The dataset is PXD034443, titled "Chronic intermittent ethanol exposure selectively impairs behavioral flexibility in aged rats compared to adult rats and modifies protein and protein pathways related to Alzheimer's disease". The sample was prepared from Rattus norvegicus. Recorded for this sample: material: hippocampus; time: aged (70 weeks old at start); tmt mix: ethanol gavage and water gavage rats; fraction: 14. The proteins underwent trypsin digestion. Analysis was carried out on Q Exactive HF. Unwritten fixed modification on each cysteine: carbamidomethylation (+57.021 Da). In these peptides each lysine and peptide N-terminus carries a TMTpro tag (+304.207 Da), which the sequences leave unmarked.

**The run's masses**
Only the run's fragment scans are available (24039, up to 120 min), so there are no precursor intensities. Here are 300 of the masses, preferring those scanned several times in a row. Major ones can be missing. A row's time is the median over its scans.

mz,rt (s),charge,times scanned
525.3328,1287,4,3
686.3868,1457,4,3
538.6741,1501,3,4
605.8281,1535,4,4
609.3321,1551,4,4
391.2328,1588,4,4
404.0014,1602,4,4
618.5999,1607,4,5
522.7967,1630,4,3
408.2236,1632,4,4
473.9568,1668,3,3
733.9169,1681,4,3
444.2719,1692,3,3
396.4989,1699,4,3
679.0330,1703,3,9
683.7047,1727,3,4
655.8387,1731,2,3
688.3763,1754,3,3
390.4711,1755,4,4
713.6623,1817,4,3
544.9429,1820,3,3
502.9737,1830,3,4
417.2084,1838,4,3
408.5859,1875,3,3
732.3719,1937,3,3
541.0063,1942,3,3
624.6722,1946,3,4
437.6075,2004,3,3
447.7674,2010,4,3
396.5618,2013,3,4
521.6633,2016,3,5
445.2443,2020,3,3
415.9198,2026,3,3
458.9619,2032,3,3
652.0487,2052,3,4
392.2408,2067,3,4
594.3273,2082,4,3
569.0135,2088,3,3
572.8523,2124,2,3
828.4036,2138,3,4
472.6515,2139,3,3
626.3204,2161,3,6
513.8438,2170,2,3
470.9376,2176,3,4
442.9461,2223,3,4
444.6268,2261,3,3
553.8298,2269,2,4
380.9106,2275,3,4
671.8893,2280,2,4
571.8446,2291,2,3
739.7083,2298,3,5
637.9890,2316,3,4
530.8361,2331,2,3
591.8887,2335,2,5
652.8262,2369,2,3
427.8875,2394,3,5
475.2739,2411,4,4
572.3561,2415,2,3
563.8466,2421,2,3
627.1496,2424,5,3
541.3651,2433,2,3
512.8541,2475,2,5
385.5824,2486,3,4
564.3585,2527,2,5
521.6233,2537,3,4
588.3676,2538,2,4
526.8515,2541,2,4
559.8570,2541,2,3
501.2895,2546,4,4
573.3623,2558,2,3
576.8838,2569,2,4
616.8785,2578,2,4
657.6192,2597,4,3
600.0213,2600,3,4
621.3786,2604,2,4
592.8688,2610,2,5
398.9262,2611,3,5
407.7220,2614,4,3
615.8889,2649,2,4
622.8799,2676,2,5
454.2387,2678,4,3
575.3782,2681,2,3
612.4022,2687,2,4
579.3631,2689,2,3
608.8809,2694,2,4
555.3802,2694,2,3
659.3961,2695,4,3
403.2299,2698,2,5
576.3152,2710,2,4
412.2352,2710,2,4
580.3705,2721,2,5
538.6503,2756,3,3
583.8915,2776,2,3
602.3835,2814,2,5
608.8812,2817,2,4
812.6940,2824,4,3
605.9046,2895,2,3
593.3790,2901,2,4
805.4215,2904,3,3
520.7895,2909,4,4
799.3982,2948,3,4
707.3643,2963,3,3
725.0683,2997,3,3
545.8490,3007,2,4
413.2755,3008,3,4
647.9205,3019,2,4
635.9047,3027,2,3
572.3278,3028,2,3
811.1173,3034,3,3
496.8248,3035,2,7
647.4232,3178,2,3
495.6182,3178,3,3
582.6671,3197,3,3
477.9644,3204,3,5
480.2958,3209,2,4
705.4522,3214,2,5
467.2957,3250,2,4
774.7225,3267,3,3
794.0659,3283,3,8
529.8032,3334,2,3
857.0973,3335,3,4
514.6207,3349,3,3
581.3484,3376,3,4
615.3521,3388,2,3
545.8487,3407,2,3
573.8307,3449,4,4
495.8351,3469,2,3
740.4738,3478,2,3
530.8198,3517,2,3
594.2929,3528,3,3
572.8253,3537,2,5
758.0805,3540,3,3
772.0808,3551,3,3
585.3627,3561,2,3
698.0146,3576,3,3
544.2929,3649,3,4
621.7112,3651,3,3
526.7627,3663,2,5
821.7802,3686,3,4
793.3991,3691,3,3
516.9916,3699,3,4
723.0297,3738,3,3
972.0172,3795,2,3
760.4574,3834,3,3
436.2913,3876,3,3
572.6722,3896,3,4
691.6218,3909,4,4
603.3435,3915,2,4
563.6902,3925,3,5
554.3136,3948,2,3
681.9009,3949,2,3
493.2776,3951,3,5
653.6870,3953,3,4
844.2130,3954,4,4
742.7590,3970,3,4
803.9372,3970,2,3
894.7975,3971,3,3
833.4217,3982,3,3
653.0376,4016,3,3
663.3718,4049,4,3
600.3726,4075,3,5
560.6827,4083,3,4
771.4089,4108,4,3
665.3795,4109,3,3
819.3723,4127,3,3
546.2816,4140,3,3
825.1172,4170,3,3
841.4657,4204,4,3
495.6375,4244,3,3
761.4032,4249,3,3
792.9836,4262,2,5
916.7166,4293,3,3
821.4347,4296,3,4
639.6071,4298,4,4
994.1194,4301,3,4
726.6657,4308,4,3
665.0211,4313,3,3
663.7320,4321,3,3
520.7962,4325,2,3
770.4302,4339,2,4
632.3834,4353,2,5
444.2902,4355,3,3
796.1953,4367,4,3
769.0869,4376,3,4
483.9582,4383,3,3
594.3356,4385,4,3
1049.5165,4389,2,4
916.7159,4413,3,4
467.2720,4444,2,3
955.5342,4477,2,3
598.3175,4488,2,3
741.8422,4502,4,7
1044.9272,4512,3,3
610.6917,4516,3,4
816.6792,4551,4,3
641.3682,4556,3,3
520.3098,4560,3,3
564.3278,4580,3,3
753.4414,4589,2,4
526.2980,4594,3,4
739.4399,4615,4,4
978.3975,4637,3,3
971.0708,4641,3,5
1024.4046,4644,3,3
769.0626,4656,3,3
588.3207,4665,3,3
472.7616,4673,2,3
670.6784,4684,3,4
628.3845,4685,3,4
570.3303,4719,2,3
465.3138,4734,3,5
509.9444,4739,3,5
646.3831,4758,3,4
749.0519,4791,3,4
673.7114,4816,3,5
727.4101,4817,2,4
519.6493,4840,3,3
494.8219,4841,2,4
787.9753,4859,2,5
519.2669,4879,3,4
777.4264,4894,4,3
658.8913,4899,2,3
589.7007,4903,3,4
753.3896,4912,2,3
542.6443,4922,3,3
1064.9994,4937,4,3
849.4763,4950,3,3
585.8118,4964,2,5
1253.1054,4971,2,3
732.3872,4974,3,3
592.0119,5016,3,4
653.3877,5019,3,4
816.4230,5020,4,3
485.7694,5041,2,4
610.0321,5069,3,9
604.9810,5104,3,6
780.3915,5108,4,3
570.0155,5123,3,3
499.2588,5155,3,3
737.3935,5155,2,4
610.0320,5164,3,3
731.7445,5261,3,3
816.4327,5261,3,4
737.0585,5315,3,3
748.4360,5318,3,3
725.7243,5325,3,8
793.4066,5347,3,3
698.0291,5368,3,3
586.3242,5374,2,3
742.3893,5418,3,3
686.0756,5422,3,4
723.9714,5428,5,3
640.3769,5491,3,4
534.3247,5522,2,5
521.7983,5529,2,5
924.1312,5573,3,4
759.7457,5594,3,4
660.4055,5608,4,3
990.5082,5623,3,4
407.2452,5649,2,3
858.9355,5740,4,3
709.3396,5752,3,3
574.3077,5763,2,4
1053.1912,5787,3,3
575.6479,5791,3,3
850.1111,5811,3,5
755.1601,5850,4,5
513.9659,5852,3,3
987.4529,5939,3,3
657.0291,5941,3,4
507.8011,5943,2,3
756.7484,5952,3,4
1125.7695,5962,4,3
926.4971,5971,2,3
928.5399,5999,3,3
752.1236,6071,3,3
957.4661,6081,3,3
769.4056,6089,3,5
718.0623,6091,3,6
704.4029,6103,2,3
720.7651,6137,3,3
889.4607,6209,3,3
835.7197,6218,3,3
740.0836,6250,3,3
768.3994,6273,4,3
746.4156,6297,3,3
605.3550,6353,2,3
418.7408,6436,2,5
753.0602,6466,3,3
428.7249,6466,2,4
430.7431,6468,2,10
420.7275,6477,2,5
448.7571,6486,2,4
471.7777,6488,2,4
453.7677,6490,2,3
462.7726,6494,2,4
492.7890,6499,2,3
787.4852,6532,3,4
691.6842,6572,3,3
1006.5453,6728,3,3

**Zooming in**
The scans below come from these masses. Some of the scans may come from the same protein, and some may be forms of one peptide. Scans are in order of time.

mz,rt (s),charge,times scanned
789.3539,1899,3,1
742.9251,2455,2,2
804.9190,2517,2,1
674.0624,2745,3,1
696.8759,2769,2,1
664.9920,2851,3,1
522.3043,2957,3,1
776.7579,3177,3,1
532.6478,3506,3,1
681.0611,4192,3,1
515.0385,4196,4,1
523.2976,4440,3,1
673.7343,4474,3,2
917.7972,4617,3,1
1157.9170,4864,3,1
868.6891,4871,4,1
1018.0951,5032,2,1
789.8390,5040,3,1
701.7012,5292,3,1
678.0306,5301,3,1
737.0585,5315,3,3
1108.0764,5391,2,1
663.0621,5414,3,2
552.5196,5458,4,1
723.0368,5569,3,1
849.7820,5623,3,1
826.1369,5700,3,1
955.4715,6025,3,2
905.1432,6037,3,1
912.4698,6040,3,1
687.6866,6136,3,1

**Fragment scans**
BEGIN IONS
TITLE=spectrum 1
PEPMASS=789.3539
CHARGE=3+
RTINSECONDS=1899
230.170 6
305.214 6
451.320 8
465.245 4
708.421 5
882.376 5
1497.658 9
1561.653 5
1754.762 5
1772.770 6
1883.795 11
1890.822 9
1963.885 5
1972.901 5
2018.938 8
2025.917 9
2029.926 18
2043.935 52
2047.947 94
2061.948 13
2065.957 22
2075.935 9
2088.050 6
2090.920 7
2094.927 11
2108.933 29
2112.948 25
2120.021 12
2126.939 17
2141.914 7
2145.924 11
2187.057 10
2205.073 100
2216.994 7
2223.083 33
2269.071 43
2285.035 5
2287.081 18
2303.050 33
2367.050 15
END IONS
Putative IDs: {"CM(ox)SCS(ph)PYRESQEK": "20%", "CM(ox)SCSPYRES(ph)QEK": "15%", "CM(ox)S(ph)CSPYRESQEK": "10%"}
Source protein: Receptor-type tyrosine-protein phosphatase zeta (Ptprz1, Q62656), if the peptide is right
Fragment matches under the best match:
y12-H2O: 1883.795
y1: 451.320
whole tag: 305.214
y3: 708.421
y11: 1754.762
b1: 465.245

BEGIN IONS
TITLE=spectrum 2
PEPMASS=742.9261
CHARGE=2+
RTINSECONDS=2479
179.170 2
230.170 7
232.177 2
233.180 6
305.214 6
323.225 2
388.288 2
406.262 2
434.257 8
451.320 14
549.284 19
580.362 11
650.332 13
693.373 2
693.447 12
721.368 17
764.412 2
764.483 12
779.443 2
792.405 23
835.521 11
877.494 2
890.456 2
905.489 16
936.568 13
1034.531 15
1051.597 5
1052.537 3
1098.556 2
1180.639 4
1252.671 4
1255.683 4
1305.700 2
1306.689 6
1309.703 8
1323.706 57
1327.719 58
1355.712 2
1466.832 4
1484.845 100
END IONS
Putative IDs: {"EDTAALEK": "99%"}
Source protein: a variant or close relative of Tubulin alpha-1B chain (Tuba1b, Q6P9V9)
Fragment matches:
precursor: 1484.845
b5: 792.405
b2: 549.284
b4: 721.368
b6: 905.489
b7: 1034.531
y1: 451.320
b3: 650.332
y6: 936.568
y4: 764.483
y3: 693.447
y2: 580.362
y5: 835.521
b1: 434.257
whole tag: 305.214
y7: 1051.597
a4: 693.373
a1: 406.262
a5: 764.412
a6: 877.494

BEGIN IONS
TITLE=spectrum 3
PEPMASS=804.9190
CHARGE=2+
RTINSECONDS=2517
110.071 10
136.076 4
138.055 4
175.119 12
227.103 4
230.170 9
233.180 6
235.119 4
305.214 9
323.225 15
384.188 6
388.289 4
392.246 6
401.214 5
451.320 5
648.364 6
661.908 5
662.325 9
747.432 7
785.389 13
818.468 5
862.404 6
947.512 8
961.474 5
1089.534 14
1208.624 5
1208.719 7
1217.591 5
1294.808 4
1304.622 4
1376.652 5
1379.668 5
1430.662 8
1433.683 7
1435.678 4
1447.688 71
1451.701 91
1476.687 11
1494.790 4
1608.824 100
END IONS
Putative IDs: {"SQQVAEFNPER": "99%"}
Source protein: Receptor-type tyrosine-protein phosphatase zeta (Ptprz1, Q62656)
Fragment matches:
precursor: 1608.824
y9: 1089.534
y1: 175.119
whole tag: 305.214
y5: 662.325
b6: 947.512
b4: 747.432
b3: 648.364
y7: 862.404
y3-NH3: 384.188
b1: 392.246
y3: 401.214
y10: 1217.591
y8: 961.474
b5: 818.468
b8: 1208.624

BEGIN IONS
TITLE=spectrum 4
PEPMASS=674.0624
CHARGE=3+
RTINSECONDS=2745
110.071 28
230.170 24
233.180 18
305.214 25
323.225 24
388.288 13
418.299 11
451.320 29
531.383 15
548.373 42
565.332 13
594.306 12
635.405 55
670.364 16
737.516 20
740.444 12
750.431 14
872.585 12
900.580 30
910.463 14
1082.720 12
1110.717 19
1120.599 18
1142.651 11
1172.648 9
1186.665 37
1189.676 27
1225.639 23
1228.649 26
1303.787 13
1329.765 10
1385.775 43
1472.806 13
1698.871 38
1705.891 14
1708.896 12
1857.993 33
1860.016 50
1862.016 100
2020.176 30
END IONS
Putative IDs: {"KYPICN(deam)SPK": "99%"}
Source protein: Receptor-type tyrosine-protein phosphatase zeta (Ptprz1, Q62656)
Fragment matches:
y3: 635.405
b6: 1385.775
y2: 548.373
precursor: 2020.176
b2: 900.580
y1: 451.320
whole tag: 305.214
b1: 737.516
b4: 1110.717
y7: 1120.599
y5: 910.463
y4: 750.431
b7: 1472.806
a4: 1082.720
a2: 872.585

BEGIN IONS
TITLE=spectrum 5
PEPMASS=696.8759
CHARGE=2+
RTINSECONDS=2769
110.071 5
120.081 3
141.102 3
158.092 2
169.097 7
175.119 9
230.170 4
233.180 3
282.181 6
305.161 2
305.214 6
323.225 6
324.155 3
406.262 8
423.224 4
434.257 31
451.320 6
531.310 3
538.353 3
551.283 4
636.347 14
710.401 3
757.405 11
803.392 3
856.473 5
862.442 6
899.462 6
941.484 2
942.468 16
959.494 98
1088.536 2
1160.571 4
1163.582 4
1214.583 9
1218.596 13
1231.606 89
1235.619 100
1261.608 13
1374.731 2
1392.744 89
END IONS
Putative IDs: {"EPPEVQSFR": "99%"}
Source protein: WW and C2 domain containing 1 (Wwc1, A0ABK0L144)
Fragment matches:
y8: 959.494
precursor: 1392.744
b1: 434.257
y8-NH3: 942.468
y5: 636.347
b4: 757.405
y1: 175.119
a1: 406.262
y7: 862.442
whole tag: 305.214
b5: 856.473
int PPEVQ: 551.283
int PPEV: 423.224
int PPE: 324.155
F immonium: 120.081
b2: 531.310
y8-H2O: 941.484
y2-NH3: 305.161
y1-NH3: 158.092

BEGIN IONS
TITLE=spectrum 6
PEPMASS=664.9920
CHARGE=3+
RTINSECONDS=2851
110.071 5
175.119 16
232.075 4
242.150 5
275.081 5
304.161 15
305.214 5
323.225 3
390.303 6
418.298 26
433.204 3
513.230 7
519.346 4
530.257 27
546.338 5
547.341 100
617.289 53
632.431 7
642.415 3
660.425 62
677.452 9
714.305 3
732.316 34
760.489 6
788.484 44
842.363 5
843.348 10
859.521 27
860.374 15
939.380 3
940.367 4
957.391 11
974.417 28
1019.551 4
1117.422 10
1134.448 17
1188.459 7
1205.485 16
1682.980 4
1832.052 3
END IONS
Putative IDs: {"IELQACNQDSPEER": "99%"}
Source protein: Insulin receptor (Insr, P15127)
Fragment matches:
b2: 547.341
b3: 660.425
y5: 617.289
b4: 788.484
y6: 732.316
y8: 974.417
y4: 530.257
b5: 859.521
b1: 418.298
y9: 1134.448
y10: 1205.485
y1: 175.119
y2: 304.161
y7: 860.374
y8-NH3: 957.391
y9-NH3: 1117.422
y7-NH3: 843.348
a3: 632.431
y4-NH3: 513.230
y10-NH3: 1188.459
a4: 760.489
a1: 390.303
whole tag: 305.214
int LQ: 242.150
int CN: 275.081
y7-H2O: 842.363
a2: 519.346
b6: 1019.551
int AC: 232.075
y3: 433.204
b3-H2O: 642.415
y6-H2O: 714.305

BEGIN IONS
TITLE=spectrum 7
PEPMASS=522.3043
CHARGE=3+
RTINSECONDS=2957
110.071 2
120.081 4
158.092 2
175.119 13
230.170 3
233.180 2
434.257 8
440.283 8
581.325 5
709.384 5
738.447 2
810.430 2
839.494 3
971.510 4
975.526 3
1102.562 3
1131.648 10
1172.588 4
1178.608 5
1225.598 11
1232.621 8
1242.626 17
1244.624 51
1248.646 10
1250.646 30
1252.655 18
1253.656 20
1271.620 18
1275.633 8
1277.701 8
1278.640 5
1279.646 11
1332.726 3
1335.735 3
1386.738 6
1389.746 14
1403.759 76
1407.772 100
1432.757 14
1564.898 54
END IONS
Putative IDs: no peptide assigned

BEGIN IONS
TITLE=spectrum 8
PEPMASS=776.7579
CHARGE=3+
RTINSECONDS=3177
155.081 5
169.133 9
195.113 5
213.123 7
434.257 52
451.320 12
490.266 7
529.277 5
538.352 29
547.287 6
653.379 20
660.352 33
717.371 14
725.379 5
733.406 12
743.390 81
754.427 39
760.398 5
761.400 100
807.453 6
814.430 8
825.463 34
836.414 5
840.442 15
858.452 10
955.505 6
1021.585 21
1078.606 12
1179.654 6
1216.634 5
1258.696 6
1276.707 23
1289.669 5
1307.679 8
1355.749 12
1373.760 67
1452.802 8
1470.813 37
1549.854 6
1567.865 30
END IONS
Putative IDs: {"EPETPPPPTGPVATDSK": "99%"}
Source protein: UPF0235 protein C15orf40 homolog (Q505I4)
Fragment matches:
b4: 761.400
b4-H2O: 743.390
y11: 1373.760
b1: 434.257
y4: 754.427
y12: 1470.813
y5: 825.463
b3: 660.352
y13: 1567.865
y2: 538.352
y10: 1276.707
y7: 1021.585
y3: 653.379
b5-H2O: 840.442
y1: 451.320
a4: 733.406
y8: 1078.606
y11-H2O: 1355.749
b5: 858.452
b10: 1307.679
y12-H2O: 1452.802
int PPPPT: 490.266
b6: 955.505
y9: 1179.654
y10-H2O: 1258.696
y5-H2O: 807.453
int PPPPTG: 547.287
y13-H2O: 1549.854
b10-H2O: 1289.669
int GP: 155.081
int PP: 195.113

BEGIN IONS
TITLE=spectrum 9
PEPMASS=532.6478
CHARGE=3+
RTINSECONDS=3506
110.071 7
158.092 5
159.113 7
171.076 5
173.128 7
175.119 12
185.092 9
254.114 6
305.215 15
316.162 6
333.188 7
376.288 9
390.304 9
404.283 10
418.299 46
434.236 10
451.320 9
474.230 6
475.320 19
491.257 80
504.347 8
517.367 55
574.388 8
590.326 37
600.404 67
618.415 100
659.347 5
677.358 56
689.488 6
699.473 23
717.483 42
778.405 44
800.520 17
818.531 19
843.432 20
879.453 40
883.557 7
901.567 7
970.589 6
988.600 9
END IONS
Putative IDs: {"LVTVTTSVGTGTR": "99%"}
Source protein: Tuberin (Tsc2, P49816)
Fragment matches:
b3: 618.415
y5: 491.257
b3-H2O: 600.404
y7: 677.358
b2: 517.367
b1: 418.299
y8: 778.405
b4: 717.483
y9: 879.453
y6: 590.326
b4-H2O: 699.473
b5: 818.531
b5-H2O: 800.520
whole tag: 305.215
y1: 175.119
y4: 434.236
b7-H2O: 988.600
a1: 390.304
b6-H2O: 901.567
y3: 333.188
y5-NH3: 474.230
a4: 689.488
y3-NH3: 316.162
y1-NH3: 158.092
y7-H2O: 659.347

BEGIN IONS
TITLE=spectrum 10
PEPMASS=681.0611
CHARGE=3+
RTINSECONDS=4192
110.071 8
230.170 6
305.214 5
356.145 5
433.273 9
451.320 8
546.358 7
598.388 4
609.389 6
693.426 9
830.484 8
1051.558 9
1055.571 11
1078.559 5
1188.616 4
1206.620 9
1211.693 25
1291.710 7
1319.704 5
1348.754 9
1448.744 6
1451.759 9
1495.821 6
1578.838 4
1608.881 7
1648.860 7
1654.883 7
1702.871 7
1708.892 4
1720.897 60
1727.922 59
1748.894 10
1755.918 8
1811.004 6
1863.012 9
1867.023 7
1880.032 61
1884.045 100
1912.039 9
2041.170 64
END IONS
Putative IDs: {"QLFHPEQLITGK with a sodium ion in place of a proton (+21.982 Da); the site is not settled": "90%"}
Source protein: Tubulin alpha-1B chain (Tuba1b, Q6P9V9) (or a close relative)
Fragment matches:
precursor: 2041.170
y8: 1211.693
b1: 433.273
b7: 1206.620
b3: 693.426
y9: 1348.754
y1: 451.320
H immonium: 110.071
b4: 830.484
b2: 546.358
a8: 1291.710
y3: 609.389
y10: 1495.821
b8: 1319.704
whole tag: 305.214
b6: 1078.559
b7-H2O: 1188.616

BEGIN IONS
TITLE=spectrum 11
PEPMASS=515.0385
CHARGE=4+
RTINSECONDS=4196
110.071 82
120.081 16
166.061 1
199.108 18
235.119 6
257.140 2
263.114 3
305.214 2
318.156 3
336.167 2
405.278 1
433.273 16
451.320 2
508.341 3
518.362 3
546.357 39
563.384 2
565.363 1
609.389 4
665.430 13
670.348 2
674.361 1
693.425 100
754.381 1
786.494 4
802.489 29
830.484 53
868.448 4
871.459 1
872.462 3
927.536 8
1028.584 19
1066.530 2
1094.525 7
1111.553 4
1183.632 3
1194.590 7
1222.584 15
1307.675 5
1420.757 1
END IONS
Relative to scan 10, the neutral mass is about 15.96 Da heavier. Shared peaks include that scan's b1, b2, b3, b4, y1 and y3. Shifted by that mass: that scan's b6 to 1094.525, b7 to 1222.584.
Putative IDs: {"QLFHPEQLITGK with a calcium ion in place of two protons (+37.947 Da); the site is not settled": "90%"}
Source protein: Tubulin alpha-1B chain (Tuba1b, Q6P9V9) (or a close relative)
Fragment matches:
b3: 693.425
H immonium: 110.071
b4: 830.484
b2: 546.357
a4: 802.489
F immonium: 120.081
b1: 433.273
b7: 1222.584
a3: 665.430
b5: 927.536
b6: 1094.525
a7: 1194.590
int HP: 235.119
y3: 609.389
y2: 508.341
a2: 518.362
a6: 1066.530
y1: 451.320
whole tag: 305.214
a1: 405.278

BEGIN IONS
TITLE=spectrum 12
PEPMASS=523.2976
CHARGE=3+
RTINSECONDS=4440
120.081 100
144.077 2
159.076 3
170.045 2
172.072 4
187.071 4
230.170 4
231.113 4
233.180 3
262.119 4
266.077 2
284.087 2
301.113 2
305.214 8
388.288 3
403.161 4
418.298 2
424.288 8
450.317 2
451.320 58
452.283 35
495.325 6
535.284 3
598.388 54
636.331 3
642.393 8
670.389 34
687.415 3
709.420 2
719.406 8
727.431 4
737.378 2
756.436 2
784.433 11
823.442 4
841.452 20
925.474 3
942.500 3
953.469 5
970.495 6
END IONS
Putative IDs: {"FAFNGEFK": "99%"}
Source protein: inorganic diphosphatase (Ppa2, D4A830)
Fragment matches:
F immonium: 120.081
y1: 451.320
y2: 598.388
b1: 452.283
b3: 670.389
b5: 841.452
b4: 784.433
whole tag: 305.214
a3: 642.393
a1: 424.288
a2: 495.325
b6: 970.495
b6-NH3: 953.469
int FN: 262.119
int NG: 172.072
int GE: 187.071
y3: 727.431
b5-H2O: 823.442
a6: 942.500
int GE-CO: 159.076
int NGE: 301.113
int NG-CO: 144.077
a4: 756.436
y3-H2O: 709.420

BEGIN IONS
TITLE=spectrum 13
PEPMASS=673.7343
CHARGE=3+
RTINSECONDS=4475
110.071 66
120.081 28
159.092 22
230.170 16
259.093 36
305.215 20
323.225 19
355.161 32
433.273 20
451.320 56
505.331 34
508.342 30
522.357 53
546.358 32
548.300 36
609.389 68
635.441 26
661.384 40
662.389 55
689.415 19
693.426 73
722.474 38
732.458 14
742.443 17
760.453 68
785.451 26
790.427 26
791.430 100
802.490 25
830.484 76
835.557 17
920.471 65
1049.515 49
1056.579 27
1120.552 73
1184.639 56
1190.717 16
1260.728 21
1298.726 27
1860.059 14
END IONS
Relative to scan 10, this peptide measures about 21.98 Da lighter. The peaks in common include scan 10's b1, b2, b3, b4, y1 and y3. Moved by the same mass: that scan's b6 to 1056.579, b7 to 1184.639.
Putative IDs: {"QLFHPEQLITGK": "99%"}
Source protein: Tubulin alpha-1B chain (Tuba1b, Q6P9V9) (or a close relative)
Fragment matches:
b4: 830.484
b3: 693.426
y3: 609.389
H immonium: 110.071
b7: 1184.639
y1: 451.320
y4: 722.474
b2: 546.358
int PEQ: 355.161
y2: 508.342
F immonium: 120.081
b6: 1056.579
y11-NH3^2+: 785.451
a4: 802.490
b1: 433.273
whole tag: 305.215
y5: 835.557

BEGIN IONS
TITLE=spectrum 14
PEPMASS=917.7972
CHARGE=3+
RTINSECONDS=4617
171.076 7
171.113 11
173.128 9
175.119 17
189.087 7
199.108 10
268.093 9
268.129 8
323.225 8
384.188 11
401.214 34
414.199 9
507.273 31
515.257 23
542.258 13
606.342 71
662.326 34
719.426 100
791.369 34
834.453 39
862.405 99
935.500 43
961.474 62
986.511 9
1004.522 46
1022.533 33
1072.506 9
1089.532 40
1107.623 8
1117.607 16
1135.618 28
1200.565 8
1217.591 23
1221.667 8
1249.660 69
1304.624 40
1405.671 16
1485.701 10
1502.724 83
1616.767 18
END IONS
Relative to scan 3, the neutral mass is about 1142.55 Da heavier. Shared peaks include scan 3's y1, y3, y5, y7, y8, y9 and y10.
Putative IDs: {"SDVLN(deam)TSLNPTSQQVAEFNPER": "99%"}
Source protein: Receptor-type tyrosine-protein phosphatase zeta (Ptprz1, Q62656)
Fragment matches:
b4: 719.426
y7: 862.405
y13: 1502.724
b3: 606.342
b9: 1249.660
y8: 961.474
b7-H2O: 1004.522
b6: 935.500
y11: 1304.624
y9: 1089.532
b5: 834.453
y3: 401.214
y5: 662.326
y6: 791.369
b7: 1022.533
b2: 507.273
b8: 1135.618
y4: 515.257
y10: 1217.591
y14: 1616.767
y1: 175.119
b8-H2O: 1117.607
y12: 1405.671
int PTSQQ: 542.258
y3-NH3: 384.188
int VA: 171.113
y13-NH3: 1485.701
int PT: 199.108
y9-NH3: 1072.506
int PTSQ: 414.199
a8: 1107.623
a9: 1221.667
y10-NH3: 1200.565
int TS: 189.087
int TS-H2O: 171.076

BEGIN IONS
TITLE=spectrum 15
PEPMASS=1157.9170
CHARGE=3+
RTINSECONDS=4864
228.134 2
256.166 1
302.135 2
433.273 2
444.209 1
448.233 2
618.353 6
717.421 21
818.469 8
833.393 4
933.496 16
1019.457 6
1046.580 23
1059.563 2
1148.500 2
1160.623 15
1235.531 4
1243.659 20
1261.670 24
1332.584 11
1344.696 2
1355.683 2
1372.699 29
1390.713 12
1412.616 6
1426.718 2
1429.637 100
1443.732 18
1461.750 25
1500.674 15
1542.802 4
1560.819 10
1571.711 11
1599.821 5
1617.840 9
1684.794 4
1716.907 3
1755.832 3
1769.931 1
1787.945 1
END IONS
Putative IDs: {"QNAVTDLNTEAVGVAIAAPPSEGEANAELCR": "99%"}
Source protein: UPF0235 protein C15orf40 homolog (Q505I4)
Fragment matches:
y13: 1429.637
b10-H2O: 1372.699
b11: 1461.750
b9: 1261.670
b7: 1046.580
b4: 717.421
b9-H2O: 1243.659
b11-H2O: 1443.732
b6: 933.496
y14: 1500.674
b8: 1160.623
b10: 1390.713
y15: 1571.711
y12: 1332.584
b12: 1560.819
b13: 1617.840
b5: 818.469
y13-NH3: 1412.616
y9: 1019.457
b3: 618.353
b13-H2O: 1599.821
b12-H2O: 1542.802
y16: 1684.794
y11: 1235.531
y7: 833.393
y17: 1755.832
b14: 1716.907
int TEA: 302.135
y3: 448.233
int LN: 228.134
b1: 433.273
y10: 1148.500
b15: 1787.945
b15-H2O: 1769.931
int VGV: 256.166
int TDLN: 444.209

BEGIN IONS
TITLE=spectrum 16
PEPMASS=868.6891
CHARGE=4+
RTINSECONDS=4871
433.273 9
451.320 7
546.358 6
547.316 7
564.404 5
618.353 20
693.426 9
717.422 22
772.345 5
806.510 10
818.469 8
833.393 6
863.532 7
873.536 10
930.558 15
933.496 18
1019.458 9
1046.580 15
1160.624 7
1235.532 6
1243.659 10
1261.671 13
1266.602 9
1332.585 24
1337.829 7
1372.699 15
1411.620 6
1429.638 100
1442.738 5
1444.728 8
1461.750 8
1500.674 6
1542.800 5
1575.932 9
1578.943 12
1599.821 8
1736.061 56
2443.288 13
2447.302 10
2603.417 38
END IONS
Same neutral mass as scan 15, in a different charge state and at about the same time. Shared peaks include scan 15's b9, b11, y7, y9, y11, y12, y13 and y14.
Putative IDs: {"QNAVTDLNTEAVGVAIAAPPSEGEANAELCR": "99%"}
Source protein: UPF0235 protein C15orf40 homolog (Q505I4)
Fragment matches:
y13: 1429.638
y12: 1332.585
b4: 717.422
b3: 618.353
b6: 933.496
b7: 1046.580
b10-H2O: 1372.699
b9: 1261.671
b9-H2O: 1243.659
y9: 1019.458
b1: 433.273
b13-H2O: 1599.821
b5: 818.469
b11: 1461.750
b11-NH3: 1444.728
b2: 547.316
b8: 1160.624
y11: 1235.532
y13-H2O: 1411.620
y14: 1500.674
y7: 833.393
b12-H2O: 1542.800

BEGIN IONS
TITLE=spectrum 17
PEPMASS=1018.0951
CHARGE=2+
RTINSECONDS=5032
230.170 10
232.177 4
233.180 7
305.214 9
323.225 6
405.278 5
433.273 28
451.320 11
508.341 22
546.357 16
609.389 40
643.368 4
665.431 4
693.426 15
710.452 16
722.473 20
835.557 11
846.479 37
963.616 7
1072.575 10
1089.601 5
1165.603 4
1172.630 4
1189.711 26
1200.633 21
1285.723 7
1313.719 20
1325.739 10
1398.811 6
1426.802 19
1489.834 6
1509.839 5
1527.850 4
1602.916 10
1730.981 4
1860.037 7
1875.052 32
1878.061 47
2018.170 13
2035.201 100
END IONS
Relative to scan 13, this peptide measures about 15.99 Da heavier. Shared peaks include that scan's b1, b2, b3, y1, y2, y3, y4 and y5. Moved by the same mass: that scan's b4 to 846.479, b6 to 1072.575, b7 to 1200.633.
Putative IDs: {"QLFH(ox)PEQLITGK": "90%"}
Source protein: Tubulin alpha-1B chain (Tuba1b, Q6P9V9) (or a close relative)
Fragment matches:
y3: 609.389
b4: 846.479
b1: 433.273
y8: 1189.711
y2: 508.341
b7: 1200.633
b8: 1313.719
y4: 722.473
b9: 1426.802
b2: 546.357
b3: 693.426
y5: 835.557
y1: 451.320
y9-NH3: 1325.739
b6: 1072.575
y11: 1602.916
whole tag: 305.214
a8: 1285.723
y6: 963.616
y10: 1489.834
a9: 1398.811
b10-H2O: 1509.839
a1: 405.278
a3: 665.431
b10: 1527.850

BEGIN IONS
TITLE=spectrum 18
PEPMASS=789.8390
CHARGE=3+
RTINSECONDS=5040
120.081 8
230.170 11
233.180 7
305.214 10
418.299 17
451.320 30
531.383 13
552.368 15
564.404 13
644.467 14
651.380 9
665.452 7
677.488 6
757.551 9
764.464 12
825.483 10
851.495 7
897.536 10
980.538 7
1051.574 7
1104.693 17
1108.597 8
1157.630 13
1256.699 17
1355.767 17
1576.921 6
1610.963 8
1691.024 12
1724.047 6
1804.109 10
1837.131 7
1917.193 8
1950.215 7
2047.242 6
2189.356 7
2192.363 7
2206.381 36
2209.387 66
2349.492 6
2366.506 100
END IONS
Putative IDs: {"LILINEKEELLK": "99%"}
Source protein: WW and C2 domain containing 1 (Wwc1, A0ABK0L144)
Fragment matches:
y1: 451.320
b1: 418.299
b3: 644.467
b2: 531.383
y2: 564.404
b9: 1691.024
b10: 1804.109
whole tag: 305.214
b4: 757.551
y8: 1610.963
b11: 1917.193
y10: 1837.131
y11: 1950.215
y3: 677.488
y9: 1724.047
Another precursor seems to contribute: AAFGLSEAGFNTACLTK, 3+, precursor 789.43. Ions: y2 552.368, b4 651.380, y3 665.452, b5 764.464, y4 825.483, b6 851.495, b7 980.538, b8 1051.574, b9 1108.597

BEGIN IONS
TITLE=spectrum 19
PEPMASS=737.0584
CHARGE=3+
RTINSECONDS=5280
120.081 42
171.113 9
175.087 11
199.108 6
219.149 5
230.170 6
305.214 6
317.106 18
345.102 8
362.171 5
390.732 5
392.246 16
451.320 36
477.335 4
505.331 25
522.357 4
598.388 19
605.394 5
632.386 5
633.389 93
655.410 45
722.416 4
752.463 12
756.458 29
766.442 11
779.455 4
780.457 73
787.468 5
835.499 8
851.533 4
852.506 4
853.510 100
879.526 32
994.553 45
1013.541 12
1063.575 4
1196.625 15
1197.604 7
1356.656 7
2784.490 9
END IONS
Putative IDs: {"SIQFVDW(ox)CPTGFK": "90%"}
Source protein: Tubulin alpha-1B chain (Tuba1b, Q6P9V9) (or a close relative)
Fragment matches:
y5: 853.510
b3: 633.389
b4: 780.457
b6: 994.553
y3: 655.410
F immonium: 120.081
y1: 451.320
b5: 879.526
y4: 756.458
b2: 505.331
y2: 598.388
b1: 392.246
b7: 1196.625
a4: 752.463
y6: 1013.541
int PT-CO: 171.113
y5-H2O: 835.499
b8: 1356.656
y7-H2O: 1197.604
whole tag: 305.214
int PT: 199.108
int FVD: 362.171
a3: 605.394
a5: 851.533
a2: 477.335

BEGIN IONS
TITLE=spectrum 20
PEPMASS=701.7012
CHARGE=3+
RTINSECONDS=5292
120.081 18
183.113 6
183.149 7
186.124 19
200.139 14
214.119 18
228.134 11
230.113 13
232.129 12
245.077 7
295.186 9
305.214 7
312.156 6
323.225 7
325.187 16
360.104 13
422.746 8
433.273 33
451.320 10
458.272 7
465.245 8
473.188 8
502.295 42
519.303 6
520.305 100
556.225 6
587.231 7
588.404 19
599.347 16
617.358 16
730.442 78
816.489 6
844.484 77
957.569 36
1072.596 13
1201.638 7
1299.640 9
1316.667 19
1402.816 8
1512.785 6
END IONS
Putative IDs: {"QSPINIDEDLTQVNVN": "99%"}
Source protein: Receptor-type tyrosine-protein phosphatase zeta (Ptprz1, Q62656)
Fragment matches:
b2: 520.305
b4: 730.442
b5: 844.484
b2-H2O: 502.295
b6: 957.569
b1: 433.273
b9: 1316.667
y2-H2O: 214.119
b3-H2O: 599.347
int PIN: 325.187
b3: 617.358
int IN-CO: 200.139
int TQ: 230.113
int DED: 360.104
b7: 1072.596
y2: 232.129
int IN: 228.134
b9-NH3: 1299.640
int IDED: 473.188
int DE: 245.077
b8: 1201.638
whole tag: 305.214
b11-H2O: 1512.785
a5: 816.489

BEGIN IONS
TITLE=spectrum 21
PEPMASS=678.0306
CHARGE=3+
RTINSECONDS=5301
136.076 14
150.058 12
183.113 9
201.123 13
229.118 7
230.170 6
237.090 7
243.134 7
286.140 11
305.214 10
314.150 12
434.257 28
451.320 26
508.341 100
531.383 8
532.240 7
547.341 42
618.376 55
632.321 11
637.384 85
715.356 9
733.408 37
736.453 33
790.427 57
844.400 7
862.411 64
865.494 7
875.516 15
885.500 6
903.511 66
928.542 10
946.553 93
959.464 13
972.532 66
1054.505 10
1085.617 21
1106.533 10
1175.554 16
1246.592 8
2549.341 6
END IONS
Putative IDs: none found

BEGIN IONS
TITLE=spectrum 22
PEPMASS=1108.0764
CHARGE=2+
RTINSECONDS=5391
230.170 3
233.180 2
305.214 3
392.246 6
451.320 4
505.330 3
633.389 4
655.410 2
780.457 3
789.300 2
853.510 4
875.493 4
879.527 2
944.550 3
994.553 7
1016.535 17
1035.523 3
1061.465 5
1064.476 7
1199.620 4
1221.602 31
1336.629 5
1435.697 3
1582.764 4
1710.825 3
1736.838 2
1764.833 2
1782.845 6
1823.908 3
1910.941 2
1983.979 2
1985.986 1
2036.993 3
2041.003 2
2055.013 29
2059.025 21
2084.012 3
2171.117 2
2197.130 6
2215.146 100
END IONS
Relative to scan 19, this peptide measures about 5.98 Da heavier. Shared peaks include that scan's b1, b2, b3, b4, b5, y1, y3 and y5.
Putative IDs: {"SIQFVDWCPTGFK + a sodium ion in place of a proton (+21.982 Da) (site open)": "90%"}
Source protein: Tubulin alpha-1B chain (Tuba1b, Q6P9V9) (or a close relative)
Fragment matches:
precursor: 2215.146
b6: 1016.535
b1: 392.246
y8: 1336.629
b3: 633.389
y1: 451.320
y10: 1582.764
y7: 1199.620
y5: 853.510
whole tag: 305.214
y9: 1435.697
b4: 780.457
b2: 505.330
y12: 1823.908
y11: 1710.825
a12: 1736.838
b5: 879.527
b12: 1764.833
y3: 655.410

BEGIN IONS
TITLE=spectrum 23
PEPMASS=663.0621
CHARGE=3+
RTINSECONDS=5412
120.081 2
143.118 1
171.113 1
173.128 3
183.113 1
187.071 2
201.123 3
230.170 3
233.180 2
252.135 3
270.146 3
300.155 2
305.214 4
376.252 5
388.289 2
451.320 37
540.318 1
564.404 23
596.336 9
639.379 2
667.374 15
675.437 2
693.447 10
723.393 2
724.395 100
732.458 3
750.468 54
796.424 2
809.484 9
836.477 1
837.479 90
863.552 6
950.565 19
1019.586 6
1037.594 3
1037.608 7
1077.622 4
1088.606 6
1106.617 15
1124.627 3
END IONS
Putative IDs: {"AYGAGLLSSIGELK": "99%"}
Source protein: Tryptophan 5-hydroxylase 2 (Tph2, Q8CGU9)
Fragment matches:
b5: 724.395
b6: 837.479
y4: 750.468
y1: 451.320
y2: 564.404
b7: 950.565
b9-H2O: 1106.617
b4: 667.374
y3: 693.447
a6: 809.484
b3: 596.336
y7: 1037.608
y5: 863.552
b8-H2O: 1019.586
b1: 376.252
whole tag: 305.214
y4-H2O: 732.458
int LS-CO: 173.128
b8: 1037.594
b9: 1124.627
int LS: 201.123
int IGE: 300.155
y3-H2O: 675.437
int GE: 187.071
a4: 639.379
int GL: 171.113
int LS-H2O: 183.113
int GL-CO: 143.118

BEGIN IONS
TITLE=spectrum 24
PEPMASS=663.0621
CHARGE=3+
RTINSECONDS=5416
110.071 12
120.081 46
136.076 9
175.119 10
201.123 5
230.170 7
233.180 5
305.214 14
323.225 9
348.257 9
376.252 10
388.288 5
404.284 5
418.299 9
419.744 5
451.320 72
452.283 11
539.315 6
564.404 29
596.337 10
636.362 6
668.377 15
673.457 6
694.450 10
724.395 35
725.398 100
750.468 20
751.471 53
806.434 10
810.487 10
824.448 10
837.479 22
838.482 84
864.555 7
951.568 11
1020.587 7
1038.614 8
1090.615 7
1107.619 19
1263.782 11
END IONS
Same precursor as scan 23 and at about the same time. Recurring here: that scan's b1, b3, b5, b6, y1, y2 and y4.
Putative IDs: {"AYGAGLLSSIGELK": "99%"}
Source protein: Tryptophan 5-hydroxylase 2 (Tph2, Q8CGU9)
Fragment matches:
y1: 451.320
b5: 724.395
y2: 564.404
b6: 837.479
y4: 750.468
whole tag: 305.214
y9: 1263.782
b3: 596.337
b1: 376.252
Y immonium: 136.076
a1: 348.257
y7-NH3: 1020.587
b2: 539.315

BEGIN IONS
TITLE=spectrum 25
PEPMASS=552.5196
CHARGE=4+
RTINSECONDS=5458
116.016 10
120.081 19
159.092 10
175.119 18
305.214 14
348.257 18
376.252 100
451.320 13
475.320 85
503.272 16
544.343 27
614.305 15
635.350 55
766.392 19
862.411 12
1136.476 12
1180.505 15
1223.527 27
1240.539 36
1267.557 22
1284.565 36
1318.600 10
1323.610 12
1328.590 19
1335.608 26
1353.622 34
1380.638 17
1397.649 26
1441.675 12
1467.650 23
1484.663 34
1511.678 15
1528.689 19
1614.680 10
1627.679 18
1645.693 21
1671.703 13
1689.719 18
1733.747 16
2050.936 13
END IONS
Putative IDs: {"AVCMLSNTTAIAEAWAR and a calcium ion in place of two protons (+37.947 Da), position not fixed by the fragments": "40%"}
Source protein: Tubulin alpha-1B chain (Tuba1b, Q6P9V9) (or a close relative), if the peptide is right
Fragment matches:
b1: 376.252
b2: 475.320
b3: 635.350
b4: 766.392
y12: 1328.590
a1: 348.257
y1: 175.119
y4: 503.272
whole tag: 305.214
y13: 1441.675
W immonium: 159.092

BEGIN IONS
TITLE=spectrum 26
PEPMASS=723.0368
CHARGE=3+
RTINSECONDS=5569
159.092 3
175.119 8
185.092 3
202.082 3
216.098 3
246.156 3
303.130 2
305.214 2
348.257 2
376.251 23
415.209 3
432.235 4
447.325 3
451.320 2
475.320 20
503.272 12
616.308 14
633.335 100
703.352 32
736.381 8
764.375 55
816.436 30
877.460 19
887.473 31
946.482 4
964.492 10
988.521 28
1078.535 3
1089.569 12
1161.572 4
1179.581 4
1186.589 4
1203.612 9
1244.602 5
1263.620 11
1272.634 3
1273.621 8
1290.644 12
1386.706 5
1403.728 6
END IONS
Putative IDs: unidentified

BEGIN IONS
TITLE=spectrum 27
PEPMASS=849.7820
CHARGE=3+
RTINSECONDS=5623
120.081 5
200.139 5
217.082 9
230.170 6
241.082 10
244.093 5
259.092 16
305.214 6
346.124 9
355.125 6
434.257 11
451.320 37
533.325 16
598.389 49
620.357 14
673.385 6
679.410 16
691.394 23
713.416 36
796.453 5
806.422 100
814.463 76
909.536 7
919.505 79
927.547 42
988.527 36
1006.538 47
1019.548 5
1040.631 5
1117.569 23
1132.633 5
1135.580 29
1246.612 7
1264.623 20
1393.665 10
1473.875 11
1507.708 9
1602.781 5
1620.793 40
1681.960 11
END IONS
Putative IDs: {"EVSADLSEEENLLTDFK": "99%"}
Source protein: Receptor-type tyrosine-protein phosphatase zeta (Ptprz1, Q62656)
Fragment matches:
b5: 806.422
b6: 919.505
y4: 814.463
y2: 598.389
b7: 1006.538
y5: 927.547
b12: 1620.793
y1: 451.320
b7-H2O: 988.527
y3: 713.416
b8: 1135.580
b8-H2O: 1117.569
b4: 691.394
b9: 1264.623
b2: 533.325
int EE: 259.092
b3: 620.357
b1: 434.257
b10: 1393.665
int EE-H2O: 241.082
int SE: 217.082
b11: 1507.708
int SEE: 346.124
b9-H2O: 1246.612
y5-H2O: 909.536
b4-H2O: 673.385
whole tag: 305.214
F immonium: 120.081
y6: 1040.631
y4-H2O: 796.453
b12-H2O: 1602.781
int EN: 244.093

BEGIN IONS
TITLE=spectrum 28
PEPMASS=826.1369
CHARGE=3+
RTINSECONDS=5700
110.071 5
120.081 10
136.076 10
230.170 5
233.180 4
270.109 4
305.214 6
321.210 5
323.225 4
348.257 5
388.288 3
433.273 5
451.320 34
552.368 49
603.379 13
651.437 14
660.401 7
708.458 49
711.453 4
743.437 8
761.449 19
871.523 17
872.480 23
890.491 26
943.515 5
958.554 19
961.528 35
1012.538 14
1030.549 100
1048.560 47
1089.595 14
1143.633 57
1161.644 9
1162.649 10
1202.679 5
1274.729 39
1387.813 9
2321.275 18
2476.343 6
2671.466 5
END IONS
Putative IDs: {"QGLGTEASLLIMSYGVTK": "99%"}
Source protein: Alpha/beta-tubulin-N-acetyltransferase 9 (Nat9, F7FH79)
Fragment matches:
b8-H2O: 1030.549
b9-H2O: 1143.633
y2: 552.368
y4: 708.458
b8: 1048.560
b10: 1274.729
b7: 961.528
y1: 451.320
b6: 890.491
b6-H2O: 872.480
y6: 958.554
b5: 761.449
y5: 871.523
y3: 651.437
y7: 1089.595
b3: 603.379
Y immonium: 136.076
b9 M+1: 1162.649
b11: 1387.813
b9: 1161.644
b5-H2O: 743.437
b4: 660.401
whole tag: 305.214
b7-H2O: 943.515
y8: 1202.679
b1: 433.273

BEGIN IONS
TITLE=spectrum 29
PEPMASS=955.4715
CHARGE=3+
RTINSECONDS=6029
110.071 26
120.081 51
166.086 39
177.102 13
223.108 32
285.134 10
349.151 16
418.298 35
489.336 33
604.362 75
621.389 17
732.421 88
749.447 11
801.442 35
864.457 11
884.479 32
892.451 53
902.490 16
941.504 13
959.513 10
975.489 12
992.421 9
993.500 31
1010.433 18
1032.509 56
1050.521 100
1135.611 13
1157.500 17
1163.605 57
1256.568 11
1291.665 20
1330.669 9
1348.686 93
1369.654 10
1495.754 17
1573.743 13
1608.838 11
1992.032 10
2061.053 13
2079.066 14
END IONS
Putative IDs: {"LADQCTGLQGFLVFHSFGGGTGSGF": "99%"}
Source protein: Tubulin alpha-1B chain (Tuba1b, Q6P9V9) (or a close relative)
Fragment matches:
b7: 1050.521
b10: 1348.686
b4: 732.421
b3: 604.362
b8: 1163.605
b7-H2O: 1032.509
b5: 892.451
F immonium: 120.081
y1: 166.086
b1: 418.298
b2: 489.336
y2: 223.108
b6: 993.500
H immonium: 110.071
b9: 1291.665
y11: 1010.433
y12: 1157.500
b11: 1495.754
y4-H2O: 349.151
b16: 2079.066
y16: 1573.743
a8: 1135.611
b16-H2O: 2061.053
b6-H2O: 975.489
a5: 864.457
y13: 1256.568
b12: 1608.838
int FH: 285.134
y14: 1369.654
b15: 1992.032
b10-H2O: 1330.669
y11-H2O: 992.421

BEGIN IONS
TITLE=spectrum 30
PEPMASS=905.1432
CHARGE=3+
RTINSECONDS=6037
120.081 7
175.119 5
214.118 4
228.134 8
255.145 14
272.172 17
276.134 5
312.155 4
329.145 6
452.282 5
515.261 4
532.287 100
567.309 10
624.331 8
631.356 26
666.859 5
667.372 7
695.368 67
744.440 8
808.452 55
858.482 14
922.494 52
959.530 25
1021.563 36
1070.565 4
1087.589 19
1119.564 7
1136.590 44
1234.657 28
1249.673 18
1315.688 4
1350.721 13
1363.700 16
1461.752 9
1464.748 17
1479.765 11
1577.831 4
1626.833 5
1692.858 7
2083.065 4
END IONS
Putative IDs: {"FDGALNVDLTEFQTNLVPYPR": "99%"}
Source protein: Tubulin alpha-1B chain (Tuba1b, Q6P9V9) (or a close relative)
Fragment matches:
y4: 532.287
b4: 695.368
b5: 808.452
b6: 922.494
b8: 1136.590
b7: 1021.563
y10: 1234.657
y5: 631.356
y8: 959.530
y9: 1087.589
b9: 1249.673
y12: 1464.748
y2: 272.172
y11: 1363.700
y7: 858.482
y2-NH3: 255.145
b10: 1350.721
b11: 1479.765
b2: 567.309
b11-H2O: 1461.752
b3: 624.331
int LN: 228.134
y6: 744.440
y14: 1692.858
b8-NH3: 1119.564
a4: 667.372
F immonium: 120.081
int NVD: 329.145
int FQ: 276.134
b1: 452.282
b12: 1626.833
y1: 175.119
y4-NH3: 515.261
y13: 1577.831
y9-NH3: 1070.565
int NV: 214.118
b16: 2083.065

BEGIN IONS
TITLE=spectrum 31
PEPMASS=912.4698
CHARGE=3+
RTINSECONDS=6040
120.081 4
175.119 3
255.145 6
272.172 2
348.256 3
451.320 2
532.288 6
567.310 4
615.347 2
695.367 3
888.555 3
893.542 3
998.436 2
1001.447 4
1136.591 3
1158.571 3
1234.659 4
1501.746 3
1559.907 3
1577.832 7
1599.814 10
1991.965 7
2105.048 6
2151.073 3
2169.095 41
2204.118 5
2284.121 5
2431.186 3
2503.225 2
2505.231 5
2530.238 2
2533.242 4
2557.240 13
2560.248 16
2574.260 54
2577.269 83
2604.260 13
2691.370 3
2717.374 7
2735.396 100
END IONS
Relative to scan 30, this peptide measures about 21.98 Da heavier. Shared peaks include that scan's b2, b4, y1, y2, y4, y10 and y13. Shifted by that mass: that scan's b8 to 1158.571, b11 to 1501.746, b16 to 2105.048.
Putative IDs: {"FDGALNVDLTEFQTNLVPYPR with a sodium ion in place of a proton (+21.982 Da) (unlocalised)": "90%"}
Source protein: Tubulin alpha-1B chain (Tuba1b, Q6P9V9) (or a close relative)
Fragment matches:
precursor: 2735.396
y19: 2169.095
y13: 1577.832
b15: 1991.965
y2-NH3: 255.145
b16: 2105.048
y4: 532.288
b17: 2204.118
y20: 2284.121
F immonium: 120.081
b2: 567.310
y10: 1234.659
b8: 1158.571
b4: 695.367
y19-H2O: 2151.073
b11: 1501.746
y1: 175.119
y2: 272.172

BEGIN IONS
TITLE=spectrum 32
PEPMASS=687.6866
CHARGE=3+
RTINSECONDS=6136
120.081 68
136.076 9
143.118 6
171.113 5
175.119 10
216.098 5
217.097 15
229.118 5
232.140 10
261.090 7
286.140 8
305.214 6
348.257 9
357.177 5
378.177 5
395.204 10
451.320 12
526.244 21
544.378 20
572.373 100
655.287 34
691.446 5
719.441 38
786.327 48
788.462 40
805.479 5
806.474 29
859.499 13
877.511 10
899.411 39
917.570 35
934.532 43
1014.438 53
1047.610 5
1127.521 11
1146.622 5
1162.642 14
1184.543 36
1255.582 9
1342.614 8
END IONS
Putative IDs: {"PGIFSAGLDLMEMYGR": "99%"}
Source protein: Enoyl-CoA delta isomerase 1, mitochondrial (Eci1, P23965)
Fragment matches:
b3: 572.373
F immonium: 120.081
y8: 1014.438
y6: 786.327
b7: 934.532
b5-H2O: 788.462
y7: 899.411
b4: 719.441
y10: 1184.543
y5: 655.287
b5: 806.474
y4: 526.244
a3: 544.378
b9: 1162.642
b6-H2O: 859.499
y9: 1127.521
b6: 877.511
y3: 395.204
y1: 175.119
y2: 232.140
y11: 1255.582
Y immonium: 136.076
y12: 1342.614
int GLD: 286.140
int ME: 261.090
int GI-CO: 143.118
whole tag: 305.214
y3-NH3: 378.177
a4: 691.446
b8: 1047.610
int SAG: 216.098
int GI: 171.113
int AGLD: 357.177
int LD: 229.118

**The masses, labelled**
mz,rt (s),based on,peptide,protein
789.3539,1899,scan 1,CM(ox)SCS(ph)PYRESQEK (only a guess),"Ptprz1, if the peptide is right"
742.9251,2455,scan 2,EDTAALEK,a variant or close relative of Tuba1b
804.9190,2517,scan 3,SQQVAEFNPER,Ptprz1
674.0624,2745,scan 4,KYPICN(deam)SPK,Ptprz1
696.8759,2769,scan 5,EPPEVQSFR,Wwc1
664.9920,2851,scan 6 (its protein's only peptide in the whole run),IELQACNQDSPEER,Insr (rests on one peptide)
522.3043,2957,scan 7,unknown,-
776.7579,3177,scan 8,EPETPPPPTGPVATDSK,UPF0235 protein C15orf40 homolog (Q505I4)
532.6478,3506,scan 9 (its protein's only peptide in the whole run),LVTVTTSVGTGTR,Tsc2 (rests on one peptide)
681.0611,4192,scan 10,"QLFHPEQLITGK and a sodium ion in place of a proton (+21.982 Da), position not fixed by the fragments",Tuba1b (or a close relative)
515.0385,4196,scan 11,QLFHPEQLITGK with a calcium ion in place of two protons (+37.947 Da) (unlocalised),Tuba1b (or a close relative)
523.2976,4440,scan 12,FAFNGEFK,Ppa2
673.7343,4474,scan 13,QLFHPEQLITGK,Tuba1b (or a close relative)
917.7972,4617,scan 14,SDVLN(deam)TSLNPTSQQVAEFNPER,Ptprz1
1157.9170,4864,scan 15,QNAVTDLNTEAVGVAIAAPPSEGEANAELCR,UPF0235 protein C15orf40 homolog (Q505I4)
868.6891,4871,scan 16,QNAVTDLNTEAVGVAIAAPPSEGEANAELCR,UPF0235 protein C15orf40 homolog (Q505I4)
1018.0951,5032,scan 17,QLFH(ox)PEQLITGK,Tuba1b (or a close relative)
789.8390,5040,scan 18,LILINEKEELLK,Wwc1
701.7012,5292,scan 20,QSPINIDEDLTQVNVN,Ptprz1
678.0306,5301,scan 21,unknown,-
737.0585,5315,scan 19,SIQFVDW(ox)CPTGFK,Tuba1b (or a close relative)
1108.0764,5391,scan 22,SIQFVDWCPTGFK + a sodium ion in place of a proton (+21.982 Da) (site open),Tuba1b (or a close relative)
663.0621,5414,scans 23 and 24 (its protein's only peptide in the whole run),AYGAGLLSSIGELK,Tph2 (rests on one peptide)
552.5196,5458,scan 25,"AVCMLSNTTAIAEAWAR and a calcium ion in place of two protons (+37.947 Da), position not fixed by the fragments (only a guess)","Tuba1b (or a close relative), if the peptide is right"
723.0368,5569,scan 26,unknown,-
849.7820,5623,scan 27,EVSADLSEEENLLTDFK,Ptprz1
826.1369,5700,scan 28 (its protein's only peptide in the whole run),QGLGTEASLLIMSYGVTK,Nat9 (rests on one peptide)
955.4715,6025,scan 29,LADQCTGLQGFLVFHSFGGGTGSGF,Tuba1b (or a close relative)
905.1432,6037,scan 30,FDGALNVDLTEFQTNLVPYPR,Tuba1b (or a close relative)
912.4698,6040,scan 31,FDGALNVDLTEFQTNLVPYPR + a sodium ion in place of a proton (+21.982 Da) (site open),Tuba1b (or a close relative)
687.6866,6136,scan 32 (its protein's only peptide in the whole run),PGIFSAGLDLMEMYGR,Eci1 (rests on one peptide)

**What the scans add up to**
- Scans 2, 10, 11, 13, 17, 19, 22, 29, 30 and 31: 5 peptides of Tubulin alpha-1B chain (Tuba1b, Q6P9V9) or of its close relatives. Scan 25 may belong here too.
- Scans 3, 4, 14, 20 and 27: 5 peptides of Receptor-type tyrosine-protein phosphatase zeta (Ptprz1, Q62656). These scans cover residues 52-76, 493-514 and 570-586 of its 2316 residues. Scan 1 may belong here too.
- Scans 5 and 18: 2 peptides of WW and C2 domain containing 1 (Wwc1, A0ABK0L144). These scans cover residues 341-352 and 1079-1087 of its 1108 residues.
- Scans 8, 15 and 16: 2 peptides of UPF0235 protein C15orf40 homolog (Q505I4). These scans cover residues 17-33 and 48-78 of its 126 residues.